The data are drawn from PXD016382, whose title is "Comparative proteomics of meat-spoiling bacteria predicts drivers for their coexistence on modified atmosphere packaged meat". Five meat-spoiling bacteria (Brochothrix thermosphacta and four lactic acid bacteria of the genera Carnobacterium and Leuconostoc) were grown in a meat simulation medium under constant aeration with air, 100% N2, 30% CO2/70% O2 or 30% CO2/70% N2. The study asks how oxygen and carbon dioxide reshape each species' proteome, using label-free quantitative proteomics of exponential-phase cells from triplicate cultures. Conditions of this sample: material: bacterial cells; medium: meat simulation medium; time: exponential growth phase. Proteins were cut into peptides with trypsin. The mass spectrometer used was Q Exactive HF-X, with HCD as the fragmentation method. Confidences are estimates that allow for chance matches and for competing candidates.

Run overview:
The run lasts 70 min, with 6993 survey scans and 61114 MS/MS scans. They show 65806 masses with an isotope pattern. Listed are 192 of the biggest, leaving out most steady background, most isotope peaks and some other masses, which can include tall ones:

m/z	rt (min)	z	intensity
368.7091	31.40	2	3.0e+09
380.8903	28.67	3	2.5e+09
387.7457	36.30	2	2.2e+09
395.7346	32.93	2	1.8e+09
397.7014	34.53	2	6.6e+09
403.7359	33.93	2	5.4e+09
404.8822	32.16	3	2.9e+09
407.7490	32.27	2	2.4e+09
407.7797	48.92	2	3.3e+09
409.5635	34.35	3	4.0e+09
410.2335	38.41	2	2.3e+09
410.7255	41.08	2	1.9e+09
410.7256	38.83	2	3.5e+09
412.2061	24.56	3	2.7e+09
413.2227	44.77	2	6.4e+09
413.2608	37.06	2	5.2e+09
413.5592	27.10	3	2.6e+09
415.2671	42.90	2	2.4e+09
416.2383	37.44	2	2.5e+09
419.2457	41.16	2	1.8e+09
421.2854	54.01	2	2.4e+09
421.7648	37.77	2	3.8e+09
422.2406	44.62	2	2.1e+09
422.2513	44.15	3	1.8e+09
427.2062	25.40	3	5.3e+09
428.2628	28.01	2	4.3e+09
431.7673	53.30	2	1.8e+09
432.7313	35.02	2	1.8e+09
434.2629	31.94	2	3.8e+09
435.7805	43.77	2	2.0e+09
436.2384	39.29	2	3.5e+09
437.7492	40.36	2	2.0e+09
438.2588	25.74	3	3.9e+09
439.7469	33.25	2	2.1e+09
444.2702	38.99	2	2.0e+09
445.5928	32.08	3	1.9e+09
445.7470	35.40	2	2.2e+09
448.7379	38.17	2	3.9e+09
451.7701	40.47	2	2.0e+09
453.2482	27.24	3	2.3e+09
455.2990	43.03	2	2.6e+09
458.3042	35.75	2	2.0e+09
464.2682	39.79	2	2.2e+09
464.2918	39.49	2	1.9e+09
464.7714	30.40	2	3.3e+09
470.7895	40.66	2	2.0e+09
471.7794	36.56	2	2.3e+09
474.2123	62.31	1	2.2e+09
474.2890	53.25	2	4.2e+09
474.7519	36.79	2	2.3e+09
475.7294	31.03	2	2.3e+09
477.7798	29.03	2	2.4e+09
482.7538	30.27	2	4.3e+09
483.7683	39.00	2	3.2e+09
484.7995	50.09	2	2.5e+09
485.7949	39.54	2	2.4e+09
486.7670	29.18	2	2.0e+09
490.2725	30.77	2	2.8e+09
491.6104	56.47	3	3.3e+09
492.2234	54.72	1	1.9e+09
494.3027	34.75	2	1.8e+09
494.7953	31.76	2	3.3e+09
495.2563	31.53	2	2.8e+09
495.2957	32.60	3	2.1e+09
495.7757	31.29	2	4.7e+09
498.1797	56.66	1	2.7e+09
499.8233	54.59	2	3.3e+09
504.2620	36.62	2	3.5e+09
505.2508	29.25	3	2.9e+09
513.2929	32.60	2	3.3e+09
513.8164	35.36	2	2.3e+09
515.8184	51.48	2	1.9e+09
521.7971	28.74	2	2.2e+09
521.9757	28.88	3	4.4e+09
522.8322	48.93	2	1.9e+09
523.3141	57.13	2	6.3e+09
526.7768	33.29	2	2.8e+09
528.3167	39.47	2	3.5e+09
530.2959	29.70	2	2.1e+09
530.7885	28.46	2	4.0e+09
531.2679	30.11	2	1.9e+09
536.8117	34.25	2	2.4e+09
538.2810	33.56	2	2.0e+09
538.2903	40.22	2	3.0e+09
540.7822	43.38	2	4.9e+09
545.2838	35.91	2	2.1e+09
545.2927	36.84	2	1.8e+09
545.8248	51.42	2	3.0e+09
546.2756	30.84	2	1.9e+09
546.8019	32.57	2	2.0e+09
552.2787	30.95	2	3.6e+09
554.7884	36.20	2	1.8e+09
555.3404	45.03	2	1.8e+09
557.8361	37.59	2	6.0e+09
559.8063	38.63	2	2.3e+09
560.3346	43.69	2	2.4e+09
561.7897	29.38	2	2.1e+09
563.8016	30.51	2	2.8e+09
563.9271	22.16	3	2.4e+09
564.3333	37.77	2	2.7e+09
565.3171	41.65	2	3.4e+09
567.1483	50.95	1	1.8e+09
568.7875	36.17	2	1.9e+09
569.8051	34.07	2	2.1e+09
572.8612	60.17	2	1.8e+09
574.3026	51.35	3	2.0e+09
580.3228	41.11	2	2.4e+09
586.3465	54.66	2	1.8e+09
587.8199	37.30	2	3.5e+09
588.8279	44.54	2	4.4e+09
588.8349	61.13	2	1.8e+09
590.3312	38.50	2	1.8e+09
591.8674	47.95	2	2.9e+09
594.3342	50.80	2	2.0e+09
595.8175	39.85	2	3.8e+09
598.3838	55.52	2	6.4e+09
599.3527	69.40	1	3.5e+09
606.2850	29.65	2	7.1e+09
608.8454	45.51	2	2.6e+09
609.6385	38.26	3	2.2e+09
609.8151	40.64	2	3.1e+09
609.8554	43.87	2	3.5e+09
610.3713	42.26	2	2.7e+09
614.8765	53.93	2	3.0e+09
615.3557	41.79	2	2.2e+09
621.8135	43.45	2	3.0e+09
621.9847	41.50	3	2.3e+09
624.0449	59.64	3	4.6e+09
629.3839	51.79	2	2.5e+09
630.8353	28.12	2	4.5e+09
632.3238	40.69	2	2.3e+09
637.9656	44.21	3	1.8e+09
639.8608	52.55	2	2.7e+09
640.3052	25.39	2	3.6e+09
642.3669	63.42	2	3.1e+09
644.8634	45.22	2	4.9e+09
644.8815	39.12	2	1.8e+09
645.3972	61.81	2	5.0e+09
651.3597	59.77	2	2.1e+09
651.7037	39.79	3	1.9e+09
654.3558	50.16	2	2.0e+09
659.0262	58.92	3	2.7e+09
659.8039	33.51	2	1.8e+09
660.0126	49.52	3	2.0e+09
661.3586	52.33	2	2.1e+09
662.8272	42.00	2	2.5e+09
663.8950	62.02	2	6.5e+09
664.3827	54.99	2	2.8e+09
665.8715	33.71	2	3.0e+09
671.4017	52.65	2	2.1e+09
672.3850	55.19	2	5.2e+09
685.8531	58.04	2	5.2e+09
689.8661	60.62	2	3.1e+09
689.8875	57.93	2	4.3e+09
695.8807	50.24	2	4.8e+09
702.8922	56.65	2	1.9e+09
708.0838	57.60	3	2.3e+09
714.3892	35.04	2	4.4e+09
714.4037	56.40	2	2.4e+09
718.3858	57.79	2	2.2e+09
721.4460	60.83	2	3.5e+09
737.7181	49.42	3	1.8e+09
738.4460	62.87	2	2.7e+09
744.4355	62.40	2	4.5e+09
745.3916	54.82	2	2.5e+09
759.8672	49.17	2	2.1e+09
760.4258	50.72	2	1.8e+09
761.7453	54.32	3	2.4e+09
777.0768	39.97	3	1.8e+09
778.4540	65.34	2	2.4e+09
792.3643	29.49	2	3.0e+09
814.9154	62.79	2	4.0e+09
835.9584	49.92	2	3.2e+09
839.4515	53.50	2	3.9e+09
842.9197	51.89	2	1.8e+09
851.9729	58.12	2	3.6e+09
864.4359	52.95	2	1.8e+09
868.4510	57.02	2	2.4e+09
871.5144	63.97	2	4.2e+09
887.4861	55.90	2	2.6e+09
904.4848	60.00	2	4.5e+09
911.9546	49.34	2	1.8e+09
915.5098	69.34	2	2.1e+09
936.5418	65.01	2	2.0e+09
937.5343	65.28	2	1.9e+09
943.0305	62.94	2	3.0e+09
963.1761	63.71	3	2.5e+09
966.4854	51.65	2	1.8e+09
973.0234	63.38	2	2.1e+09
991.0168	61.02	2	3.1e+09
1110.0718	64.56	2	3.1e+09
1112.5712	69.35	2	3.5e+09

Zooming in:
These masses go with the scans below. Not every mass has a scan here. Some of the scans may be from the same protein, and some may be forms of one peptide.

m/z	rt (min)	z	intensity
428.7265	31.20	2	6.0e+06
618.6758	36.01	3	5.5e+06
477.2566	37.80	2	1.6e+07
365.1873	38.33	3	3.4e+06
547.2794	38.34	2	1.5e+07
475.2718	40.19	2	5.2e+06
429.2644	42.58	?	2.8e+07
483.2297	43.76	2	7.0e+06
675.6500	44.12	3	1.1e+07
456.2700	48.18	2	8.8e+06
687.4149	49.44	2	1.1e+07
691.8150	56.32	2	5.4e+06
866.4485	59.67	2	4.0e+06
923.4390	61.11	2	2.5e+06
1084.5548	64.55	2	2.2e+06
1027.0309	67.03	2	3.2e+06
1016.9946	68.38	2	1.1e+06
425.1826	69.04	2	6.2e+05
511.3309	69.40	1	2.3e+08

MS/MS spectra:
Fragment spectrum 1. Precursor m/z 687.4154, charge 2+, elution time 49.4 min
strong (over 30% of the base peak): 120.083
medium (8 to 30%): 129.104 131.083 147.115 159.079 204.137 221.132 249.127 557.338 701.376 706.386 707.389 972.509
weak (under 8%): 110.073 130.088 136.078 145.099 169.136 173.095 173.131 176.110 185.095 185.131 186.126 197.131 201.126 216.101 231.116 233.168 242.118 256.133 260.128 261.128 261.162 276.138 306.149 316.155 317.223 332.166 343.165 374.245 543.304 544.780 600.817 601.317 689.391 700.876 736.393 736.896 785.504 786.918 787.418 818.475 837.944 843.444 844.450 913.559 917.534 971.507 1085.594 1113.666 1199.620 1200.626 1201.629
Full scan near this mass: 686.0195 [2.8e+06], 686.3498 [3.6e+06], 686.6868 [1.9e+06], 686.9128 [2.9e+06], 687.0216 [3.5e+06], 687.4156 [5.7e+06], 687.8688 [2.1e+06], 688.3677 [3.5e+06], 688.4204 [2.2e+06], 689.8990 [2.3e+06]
Matched peaks: none
Potential peptides: unassigned

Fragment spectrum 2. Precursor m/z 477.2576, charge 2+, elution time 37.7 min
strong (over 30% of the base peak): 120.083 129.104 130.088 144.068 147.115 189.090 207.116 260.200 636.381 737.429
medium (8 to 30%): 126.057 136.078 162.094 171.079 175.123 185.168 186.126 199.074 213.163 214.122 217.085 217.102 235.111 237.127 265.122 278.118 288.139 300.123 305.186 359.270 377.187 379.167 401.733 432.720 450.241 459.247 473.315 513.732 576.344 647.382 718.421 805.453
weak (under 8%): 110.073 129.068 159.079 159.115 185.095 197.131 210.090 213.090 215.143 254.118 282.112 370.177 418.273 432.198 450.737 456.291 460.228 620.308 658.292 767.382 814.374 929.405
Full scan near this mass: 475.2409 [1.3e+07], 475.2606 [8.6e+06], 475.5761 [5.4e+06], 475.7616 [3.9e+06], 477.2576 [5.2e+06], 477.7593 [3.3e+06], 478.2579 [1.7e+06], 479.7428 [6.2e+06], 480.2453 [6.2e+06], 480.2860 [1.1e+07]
Matched peaks: 189.09: a2; 737.43: y6; 147.12: y1; 636.38: y5; 260.20: y2; 129.10: y1-H2O; 130.09: y1-NH3; 136.08: Imm-Y; 473.32: y4; 379.17: internal TYN; 199.07: b2-H2O; 217.09: b2; 377.19: internal YNV; 300.12: b3-H2O; 359.27: y3; 456.29: y4-NH3
Potential peptides:
1) DTTYNVLK, secure
From: AI-2E family transporter (CKN69_05645, A0A2R8A2F4)

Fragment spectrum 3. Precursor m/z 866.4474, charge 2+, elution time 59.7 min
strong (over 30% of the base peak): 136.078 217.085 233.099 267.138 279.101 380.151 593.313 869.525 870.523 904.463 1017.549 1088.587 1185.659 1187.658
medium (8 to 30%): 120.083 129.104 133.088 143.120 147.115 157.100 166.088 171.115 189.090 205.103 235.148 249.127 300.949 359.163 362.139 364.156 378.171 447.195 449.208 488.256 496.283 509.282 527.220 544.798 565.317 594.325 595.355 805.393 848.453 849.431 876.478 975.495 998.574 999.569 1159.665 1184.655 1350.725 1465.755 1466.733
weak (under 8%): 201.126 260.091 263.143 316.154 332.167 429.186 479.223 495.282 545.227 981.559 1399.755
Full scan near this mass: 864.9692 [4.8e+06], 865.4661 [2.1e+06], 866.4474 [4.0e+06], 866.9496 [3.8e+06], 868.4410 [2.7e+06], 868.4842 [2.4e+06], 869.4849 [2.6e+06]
Matched peaks: 1088.59: b10; 1187.66: b11; 267.14: y2; 136.08: Imm-Y; 217.09: internal DT; 1017.55: b9; 380.15: internal YDT; 593.31: b5; 904.46: b8; 279.10: internal YD; 249.13: y2-H2O; 166.09: y1; 364.16: y3-H2O; 527.22: y4-H2O; 1350.73: b12; 120.08: Imm-F; 544.80: b10(2+); 1465.76: b13; 378.17: internal VYD; 189.09: internal DT-CO; 565.32: a5; 496.28: internal PDVIA; 595.36: internal PDVIAV; 449.21: internal AVYD; 171.12: internal AV; 509.28: b9(2+); 362.14: internal YDT-H2O; 1159.67: a11; 143.12: internal AV-CO; 805.39: b7; 235.15: internal VY-CO; 201.13: a2; 479.22: internal VYDT; 263.14: internal VY; 545.23: y4
Potential peptides:
1) LDINHPDVIAVYDTF, secure
From: GNAT family N-acetyltransferase (CKN69_04320, A0A4R9CJ47)

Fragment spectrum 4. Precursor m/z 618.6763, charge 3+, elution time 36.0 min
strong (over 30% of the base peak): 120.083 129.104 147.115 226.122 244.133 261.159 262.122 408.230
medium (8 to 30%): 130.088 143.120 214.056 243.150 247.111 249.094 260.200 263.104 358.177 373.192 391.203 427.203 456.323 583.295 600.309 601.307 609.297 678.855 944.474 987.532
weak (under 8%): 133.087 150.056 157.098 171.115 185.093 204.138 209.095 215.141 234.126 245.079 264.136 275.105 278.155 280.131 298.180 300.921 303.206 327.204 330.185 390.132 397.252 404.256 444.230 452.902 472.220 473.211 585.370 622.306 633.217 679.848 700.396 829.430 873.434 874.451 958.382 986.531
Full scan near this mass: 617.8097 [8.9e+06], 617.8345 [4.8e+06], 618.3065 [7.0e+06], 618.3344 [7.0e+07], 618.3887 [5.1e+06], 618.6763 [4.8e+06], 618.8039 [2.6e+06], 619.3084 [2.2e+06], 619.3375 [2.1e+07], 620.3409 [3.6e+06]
Matched peaks: none
Potential peptides: unknown

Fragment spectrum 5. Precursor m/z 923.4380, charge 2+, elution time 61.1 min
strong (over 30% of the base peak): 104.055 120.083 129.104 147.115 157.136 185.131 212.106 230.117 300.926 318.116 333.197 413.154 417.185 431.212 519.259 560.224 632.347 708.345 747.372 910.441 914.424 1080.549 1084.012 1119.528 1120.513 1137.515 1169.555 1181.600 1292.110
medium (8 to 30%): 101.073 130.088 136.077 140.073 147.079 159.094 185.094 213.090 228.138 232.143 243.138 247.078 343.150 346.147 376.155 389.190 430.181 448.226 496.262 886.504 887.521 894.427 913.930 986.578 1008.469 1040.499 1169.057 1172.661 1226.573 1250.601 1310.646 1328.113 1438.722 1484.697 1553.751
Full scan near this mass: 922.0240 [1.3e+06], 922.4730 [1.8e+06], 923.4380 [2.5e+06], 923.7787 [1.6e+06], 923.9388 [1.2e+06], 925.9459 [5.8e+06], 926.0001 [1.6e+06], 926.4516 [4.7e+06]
Matched peaks: 708.35: b6; 104.06: Imm-M; 1137.52: b9; 230.12: b2; 129.10: y1-H2O; 914.42: precursor-NH3(2+); 147.12: y1; 333.20: y2; 212.11: b2-H2O; 120.08: Imm-F; 1250.60: y9; 894.43: y6; 136.08: Imm-Y; 213.09: b2-NH3; 496.26: y3; 159.09: Imm-W; 1008.47: y7; 1484.70: y11; 101.07: a1; 913.93: precursor-H2O(2+); 343.15: b3-H2O; 430.18: b4-H2O; 376.16: internal PDY; 130.09: y1-NH3
Potential peptides:
1) QTMSFIENWPDYWK selected as M+1, secure
From: AI-2E family transporter (CKN69_05645, A0A2R8A2F4)

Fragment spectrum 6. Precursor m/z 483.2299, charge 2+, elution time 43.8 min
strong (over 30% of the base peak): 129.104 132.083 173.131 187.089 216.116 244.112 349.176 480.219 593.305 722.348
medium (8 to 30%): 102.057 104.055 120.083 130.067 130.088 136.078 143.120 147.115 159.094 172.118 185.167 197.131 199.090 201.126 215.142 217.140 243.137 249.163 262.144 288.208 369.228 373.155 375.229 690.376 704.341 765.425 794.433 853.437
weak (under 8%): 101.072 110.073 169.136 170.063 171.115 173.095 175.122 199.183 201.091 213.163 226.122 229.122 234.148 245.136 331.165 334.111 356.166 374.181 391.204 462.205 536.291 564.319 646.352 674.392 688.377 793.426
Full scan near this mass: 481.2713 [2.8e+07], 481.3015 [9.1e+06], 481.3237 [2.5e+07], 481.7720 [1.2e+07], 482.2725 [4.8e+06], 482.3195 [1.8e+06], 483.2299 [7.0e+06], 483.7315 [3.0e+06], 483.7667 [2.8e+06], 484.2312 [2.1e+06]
Matched peaks: 216.12: a2; 244.11: b2; 722.35: y6; 349.18: y3; 480.22: y4; 593.31: y5; 129.10: y1-H2O; 147.12: y1; 262.14: y2; 704.34: y6-H2O; 217.14: internal IM-CO; 104.06: Imm-M; 215.14: internal EI-CO; 243.14: internal EI; 130.09: y1-NH3; 373.16: b3; 159.09: Imm-W; 102.06: Imm-E; 331.17: y3-H2O; 462.21: y4-H2O; 245.14: internal IM; 374.18: internal EIM; 334.11: internal MSD
Potential peptides:
1) GWEIMSDK, secure
From: GNAT family N-acetyltransferase (CKN69_04320, A0A4R9CJ47)

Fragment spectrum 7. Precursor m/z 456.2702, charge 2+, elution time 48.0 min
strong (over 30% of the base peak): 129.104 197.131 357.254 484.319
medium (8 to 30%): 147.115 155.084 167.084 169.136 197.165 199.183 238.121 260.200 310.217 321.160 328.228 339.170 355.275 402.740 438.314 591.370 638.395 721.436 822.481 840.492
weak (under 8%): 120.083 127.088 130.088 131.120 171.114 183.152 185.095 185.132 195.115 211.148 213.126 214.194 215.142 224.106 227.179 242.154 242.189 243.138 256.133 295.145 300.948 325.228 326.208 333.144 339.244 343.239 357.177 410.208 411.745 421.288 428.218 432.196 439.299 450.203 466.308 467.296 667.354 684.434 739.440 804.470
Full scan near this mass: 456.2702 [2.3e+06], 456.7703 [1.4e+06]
Matched peaks: none
Potential peptides: not identified

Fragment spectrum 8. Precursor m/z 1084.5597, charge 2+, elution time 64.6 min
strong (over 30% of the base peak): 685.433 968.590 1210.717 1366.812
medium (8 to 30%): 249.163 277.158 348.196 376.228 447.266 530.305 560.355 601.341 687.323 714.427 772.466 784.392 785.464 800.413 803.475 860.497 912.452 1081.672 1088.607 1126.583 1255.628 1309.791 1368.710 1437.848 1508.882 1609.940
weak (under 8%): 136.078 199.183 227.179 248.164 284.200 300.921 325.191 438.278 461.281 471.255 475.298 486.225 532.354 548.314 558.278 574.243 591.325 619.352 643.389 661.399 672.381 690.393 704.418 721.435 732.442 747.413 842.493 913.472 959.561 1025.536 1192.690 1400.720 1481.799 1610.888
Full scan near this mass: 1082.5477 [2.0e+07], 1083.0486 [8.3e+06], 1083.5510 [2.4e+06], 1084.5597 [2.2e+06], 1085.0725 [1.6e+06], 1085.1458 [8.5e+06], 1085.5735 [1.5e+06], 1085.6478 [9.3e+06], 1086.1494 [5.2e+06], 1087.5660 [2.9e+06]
Matched peaks: 784.39: y6; 1255.63: y10; 1368.71: y11; 912.45: y7; 1126.58: y9; 687.32: b6; 800.41: b7; 1481.80: b13; 136.08: Imm-Y; 1025.54: y8; 199.18: a2; 227.18: b2; 558.28: b5; 471.26: b4
Potential peptides:
1) ILEDSEIIETIQPYFMAR, secure
From: GNAT family N-acetyltransferase (CKN69_04320, A0A4R9CJ47)

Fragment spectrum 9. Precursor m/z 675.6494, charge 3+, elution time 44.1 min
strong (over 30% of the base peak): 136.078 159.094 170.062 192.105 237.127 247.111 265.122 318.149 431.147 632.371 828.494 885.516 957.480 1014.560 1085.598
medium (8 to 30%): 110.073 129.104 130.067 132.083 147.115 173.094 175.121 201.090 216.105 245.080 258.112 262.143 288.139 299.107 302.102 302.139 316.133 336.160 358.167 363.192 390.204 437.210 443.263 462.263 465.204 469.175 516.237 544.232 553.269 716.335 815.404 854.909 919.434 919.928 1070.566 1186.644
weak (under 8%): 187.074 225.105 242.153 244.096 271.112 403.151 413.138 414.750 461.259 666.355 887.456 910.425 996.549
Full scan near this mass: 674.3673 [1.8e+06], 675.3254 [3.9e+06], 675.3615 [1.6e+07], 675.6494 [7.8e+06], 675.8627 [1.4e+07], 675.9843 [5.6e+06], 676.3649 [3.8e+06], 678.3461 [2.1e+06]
Matched peaks: 136.08: Imm-Y; 159.09: Imm-W; 957.48: y8; 716.34: y5; 147.12: y1; 110.07: Imm-H; 553.27: y4; 854.91: y14(2+); 469.18: b7-NH3(2+); 316.13: b2; 919.93: y15(2+)+i; 129.10: y1-H2O; 390.20: y3; 288.14: a2; 919.43: y15(2+); 815.40: y6; 1070.57: y9; 910.43: y15-H2O(2+); 242.15: internal AAV
Potential peptides:
1) WENEEEHIAAVYYNEK selected as M+1, secure
From: GNAT family N-acetyltransferase (CKN69_04320, A0A4R9CJ47)

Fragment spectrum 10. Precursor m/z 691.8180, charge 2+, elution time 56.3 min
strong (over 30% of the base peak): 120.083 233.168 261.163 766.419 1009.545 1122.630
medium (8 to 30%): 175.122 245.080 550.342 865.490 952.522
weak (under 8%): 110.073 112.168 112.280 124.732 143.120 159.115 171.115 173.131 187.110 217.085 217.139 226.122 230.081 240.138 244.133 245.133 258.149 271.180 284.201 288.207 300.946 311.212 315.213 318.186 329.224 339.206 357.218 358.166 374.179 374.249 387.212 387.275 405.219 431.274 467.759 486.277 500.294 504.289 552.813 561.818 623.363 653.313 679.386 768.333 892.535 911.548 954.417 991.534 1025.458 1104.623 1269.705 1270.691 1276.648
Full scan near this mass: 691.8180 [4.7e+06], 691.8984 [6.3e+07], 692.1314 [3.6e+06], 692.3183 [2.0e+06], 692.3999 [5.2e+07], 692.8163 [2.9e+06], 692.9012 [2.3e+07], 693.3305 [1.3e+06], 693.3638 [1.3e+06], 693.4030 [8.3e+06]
Matched peaks: 175.12: y1; 245.08: b2; 954.42: y6; 358.17: b3; 1025.46: y7; 768.33: y5; 217.09: a2; 653.31: y4
Potential peptides:
1) DELAWDEYWR, probable
From: GNAT family N-acetyltransferase (CKN69_04320, A0A4R9CJ47)
Further peaks fit a co-eluting peptide: IFIGSVSEYVIR [z=2] - 261.16: b2; 288.21: y2; 374.25: b3; 387.28: y3; 431.27: b4; 550.34: y4; 679.39: y5; 766.42: y6; 865.49: y7; 952.52: y8; 1009.55: y9; 1122.63: y10; 1269.71: y11

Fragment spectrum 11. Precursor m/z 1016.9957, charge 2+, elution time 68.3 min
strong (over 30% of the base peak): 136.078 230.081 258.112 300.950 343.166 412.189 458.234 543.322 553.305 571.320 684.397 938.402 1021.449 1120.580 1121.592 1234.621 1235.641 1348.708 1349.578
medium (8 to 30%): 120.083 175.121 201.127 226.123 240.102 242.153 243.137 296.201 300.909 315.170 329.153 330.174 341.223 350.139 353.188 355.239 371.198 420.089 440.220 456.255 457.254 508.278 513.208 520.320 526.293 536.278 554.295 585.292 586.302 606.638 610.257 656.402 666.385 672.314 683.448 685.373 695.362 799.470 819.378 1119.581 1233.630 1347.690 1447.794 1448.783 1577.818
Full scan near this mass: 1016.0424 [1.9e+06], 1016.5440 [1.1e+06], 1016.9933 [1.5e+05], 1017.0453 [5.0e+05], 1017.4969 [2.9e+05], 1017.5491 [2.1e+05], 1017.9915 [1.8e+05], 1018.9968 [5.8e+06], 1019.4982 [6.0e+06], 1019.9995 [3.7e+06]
Matched peaks: 571.32: b5; 1349.58: y11; 553.31: b5-H2O; 938.40: y7; 136.08: Imm-Y; 684.40: b6; 412.19: internal PQGE; 458.23: b4; 543.32: a5; 371.20: internal LEQ; 440.22: b4-H2O; 554.30: b5-NH3; 610.26: internal PYFSD; 329.15: y2; 666.39: b6-H2O; 353.19: internal LEQ-H2O; 330.17: b3; 201.13: b2; 120.08: Imm-F; 656.40: a6; 355.24: internal QLI; 350.14: internal FSD; 513.21: y4-H2O
Potential peptides:
1) SLEQLIPQGEPYFSDYF, probable
From: GNAT family N-acetyltransferase (CKN69_04320, A0A4R9CJ47)

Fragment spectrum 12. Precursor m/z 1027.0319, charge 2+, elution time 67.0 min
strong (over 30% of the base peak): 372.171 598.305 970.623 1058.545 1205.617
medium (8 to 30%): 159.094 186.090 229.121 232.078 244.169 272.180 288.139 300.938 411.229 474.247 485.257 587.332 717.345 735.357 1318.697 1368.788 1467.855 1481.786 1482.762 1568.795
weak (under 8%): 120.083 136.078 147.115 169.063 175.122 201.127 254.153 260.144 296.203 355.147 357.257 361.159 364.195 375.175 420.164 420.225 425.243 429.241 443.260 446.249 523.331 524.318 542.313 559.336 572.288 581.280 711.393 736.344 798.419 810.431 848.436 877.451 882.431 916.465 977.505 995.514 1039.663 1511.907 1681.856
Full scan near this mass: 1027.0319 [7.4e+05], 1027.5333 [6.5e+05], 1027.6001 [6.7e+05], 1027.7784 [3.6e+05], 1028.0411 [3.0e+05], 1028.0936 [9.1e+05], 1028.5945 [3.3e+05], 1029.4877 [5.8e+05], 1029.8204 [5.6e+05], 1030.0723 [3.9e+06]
Matched peaks: 1058.55: y8; 1205.62: y9; 598.31: y4; 372.17: b3; 159.09: Imm-W; 1568.80: y12; 1318.70: y10; 186.09: b2; 1481.79: y11; 735.36: b6; 717.35: b6-H2O; 485.26: b4; 201.13: internal IS; 995.51: b8; 169.06: b2-NH3; 848.44: b7; 798.42: y6; 136.08: Imm-Y; 711.39: y5; 572.29: b5; 355.15: b3-NH3; 175.12: y1; 120.08: Imm-F; 581.28: y4-NH3; 977.51: b8-H2O
Potential peptides:
1) GQWISYLFPYSIPYYR, secure
From: GNAT family N-acetyltransferase (CKN69_04320, A0A4R9CJ47)
Further peaks fit a co-eluting peptide: VGGM(ox)LIVDDVLQGGTILLPK [z=2] - 147.12: y1; 244.17: y2; 357.26: y3; 361.16: b4; 474.25: b5; 587.33: b6; 1039.66: y10; 1368.79: y13; 1467.86: y14

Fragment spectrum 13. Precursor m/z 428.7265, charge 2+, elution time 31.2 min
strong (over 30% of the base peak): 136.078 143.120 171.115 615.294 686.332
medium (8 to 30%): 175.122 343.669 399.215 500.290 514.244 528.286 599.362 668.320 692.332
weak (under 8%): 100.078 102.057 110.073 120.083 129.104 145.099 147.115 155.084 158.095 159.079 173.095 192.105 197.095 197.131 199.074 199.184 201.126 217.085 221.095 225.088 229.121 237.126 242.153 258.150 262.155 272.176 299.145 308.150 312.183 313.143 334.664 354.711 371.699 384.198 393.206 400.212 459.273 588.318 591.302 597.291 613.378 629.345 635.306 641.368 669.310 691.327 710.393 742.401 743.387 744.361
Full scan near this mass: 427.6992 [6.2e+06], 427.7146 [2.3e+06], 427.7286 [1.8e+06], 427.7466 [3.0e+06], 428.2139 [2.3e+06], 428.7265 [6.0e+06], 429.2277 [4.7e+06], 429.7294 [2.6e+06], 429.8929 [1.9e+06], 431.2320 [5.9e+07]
Matched peaks: none
Potential peptides: unassigned

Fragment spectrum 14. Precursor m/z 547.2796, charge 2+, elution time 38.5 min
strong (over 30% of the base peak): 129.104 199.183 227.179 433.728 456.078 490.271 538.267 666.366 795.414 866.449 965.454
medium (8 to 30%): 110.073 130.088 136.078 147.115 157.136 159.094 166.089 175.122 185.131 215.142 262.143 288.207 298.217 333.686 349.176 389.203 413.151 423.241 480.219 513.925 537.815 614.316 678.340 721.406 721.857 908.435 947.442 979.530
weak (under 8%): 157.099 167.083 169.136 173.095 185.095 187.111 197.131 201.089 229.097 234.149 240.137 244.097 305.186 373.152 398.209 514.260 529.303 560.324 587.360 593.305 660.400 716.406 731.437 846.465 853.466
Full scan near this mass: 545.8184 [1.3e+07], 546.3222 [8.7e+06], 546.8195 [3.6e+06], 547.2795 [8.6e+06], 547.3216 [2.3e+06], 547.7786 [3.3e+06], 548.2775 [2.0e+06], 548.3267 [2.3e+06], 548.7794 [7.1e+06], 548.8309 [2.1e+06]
Relative to scan 6, this peptide measures about 128.10 Da heavier. Shared peaks include scan 6's y1, y2, y3, y4 and y5.
Matched peaks: 129.10: y1-H2O; 965.45: y8; 147.12: y1; 130.09: y1-NH3; 349.18: y3; 480.22: y4; 908.44: y7; 947.44: b8; 262.14: y2; 159.09: Imm-W; 593.31: y5
Potential peptides:
1) KGWEIMSDK, secure
From: GNAT family N-acetyltransferase (CKN69_04320, A0A4R9CJ47)

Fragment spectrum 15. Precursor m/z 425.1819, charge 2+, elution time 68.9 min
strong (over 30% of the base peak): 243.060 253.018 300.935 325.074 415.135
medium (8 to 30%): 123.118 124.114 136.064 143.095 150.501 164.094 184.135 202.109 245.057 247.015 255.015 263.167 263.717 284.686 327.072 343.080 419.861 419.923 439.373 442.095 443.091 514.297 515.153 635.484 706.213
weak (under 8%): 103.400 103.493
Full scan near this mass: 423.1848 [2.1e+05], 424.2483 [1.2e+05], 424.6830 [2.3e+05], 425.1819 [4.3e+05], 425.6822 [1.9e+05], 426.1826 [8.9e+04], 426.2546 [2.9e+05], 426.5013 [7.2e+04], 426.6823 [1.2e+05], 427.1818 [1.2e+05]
Matched peaks: none
Potential peptides: not identified

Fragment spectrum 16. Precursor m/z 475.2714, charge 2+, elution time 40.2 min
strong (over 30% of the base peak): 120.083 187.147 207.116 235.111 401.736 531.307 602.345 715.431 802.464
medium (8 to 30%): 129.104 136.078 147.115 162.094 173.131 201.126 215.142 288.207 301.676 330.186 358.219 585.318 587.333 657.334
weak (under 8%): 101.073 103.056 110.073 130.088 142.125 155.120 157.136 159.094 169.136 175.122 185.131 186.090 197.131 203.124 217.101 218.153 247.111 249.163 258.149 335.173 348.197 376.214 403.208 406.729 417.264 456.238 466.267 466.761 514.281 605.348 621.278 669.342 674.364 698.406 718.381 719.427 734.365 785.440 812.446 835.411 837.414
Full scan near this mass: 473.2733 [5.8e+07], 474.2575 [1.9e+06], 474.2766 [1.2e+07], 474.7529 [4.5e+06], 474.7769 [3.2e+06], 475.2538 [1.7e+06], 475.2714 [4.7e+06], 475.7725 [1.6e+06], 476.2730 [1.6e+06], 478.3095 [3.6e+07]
Matched peaks: 602.35: y5; 120.08: Imm-F; 715.43: y6; 207.12: a2; 531.31: y4; 235.11: b2; 802.46: y7; 401.74: y7(2+); 358.22: y6(2+); 173.13: internal SI-CO; 330.19: b3-H2O; 301.68: y5(2+); 585.32: y5-NH3; 201.13: internal SI; 217.10: b2-H2O; 514.28: y4-NH3; 175.12: y1; 466.27: precursor-H2O(2+); 785.44: y7-NH3; 157.14: internal IA-CO; 698.41: y6-NH3; 403.21: y3; 348.20: b3; 185.13: internal IA; 466.76: precursor-NH3(2+)
Potential peptides:
1) FSIAKNNR, favoured

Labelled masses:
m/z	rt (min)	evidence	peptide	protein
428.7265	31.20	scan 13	unknown	-
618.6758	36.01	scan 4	unknown	-
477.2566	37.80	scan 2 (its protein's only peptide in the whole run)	DTTYNVLK	AI-2E family transporter (A0A2R8A2F4) (rests on one peptide)
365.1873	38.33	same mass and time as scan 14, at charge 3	KGWEIMSDK	GNAT family N-acetyltransferase (A0A4R9CJ47)
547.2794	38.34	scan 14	KGWEIMSDK	GNAT family N-acetyltransferase (A0A4R9CJ47)
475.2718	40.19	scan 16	FSIAKNNR (uncertain)	-
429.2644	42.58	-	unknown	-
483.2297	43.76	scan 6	GWEIMSDK	GNAT family N-acetyltransferase (A0A4R9CJ47)
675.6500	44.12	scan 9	WENEEEHIAAVYYNEK selected as M+1	GNAT family N-acetyltransferase (A0A4R9CJ47)
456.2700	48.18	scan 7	unknown	-
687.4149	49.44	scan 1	unknown	-
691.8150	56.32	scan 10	DELAWDEYWR	GNAT family N-acetyltransferase (A0A4R9CJ47)
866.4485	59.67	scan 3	LDINHPDVIAVYDTF	GNAT family N-acetyltransferase (A0A4R9CJ47)
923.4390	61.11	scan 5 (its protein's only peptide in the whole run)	QTMSFIENWPDYWK selected as M+1	AI-2E family transporter (A0A2R8A2F4) (rests on one peptide)
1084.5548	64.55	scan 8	ILEDSEIIETIQPYFMAR	GNAT family N-acetyltransferase (A0A4R9CJ47)
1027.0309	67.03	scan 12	GQWISYLFPYSIPYYR	GNAT family N-acetyltransferase (A0A4R9CJ47)
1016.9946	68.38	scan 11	SLEQLIPQGEPYFSDYF	GNAT family N-acetyltransferase (A0A4R9CJ47)
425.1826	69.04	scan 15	unknown	-
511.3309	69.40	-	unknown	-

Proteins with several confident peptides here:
- Scans 2 and 5: 2 peptides of AI-2E family transporter (CKN69_05645, A0A2R8A2F4). These scans cover residues 117-130 and 223-230 of its 400 residues.
- Scans 3, 6, 8, 9, 10, 11, 12 and 14: 8 peptides of GNAT family N-acetyltransferase (CKN69_04320, A0A4R9CJ47). These scans cover residues 123-138, 140-148, 171-185, 196-221, 280-297 and 390-406 of its 406 residues.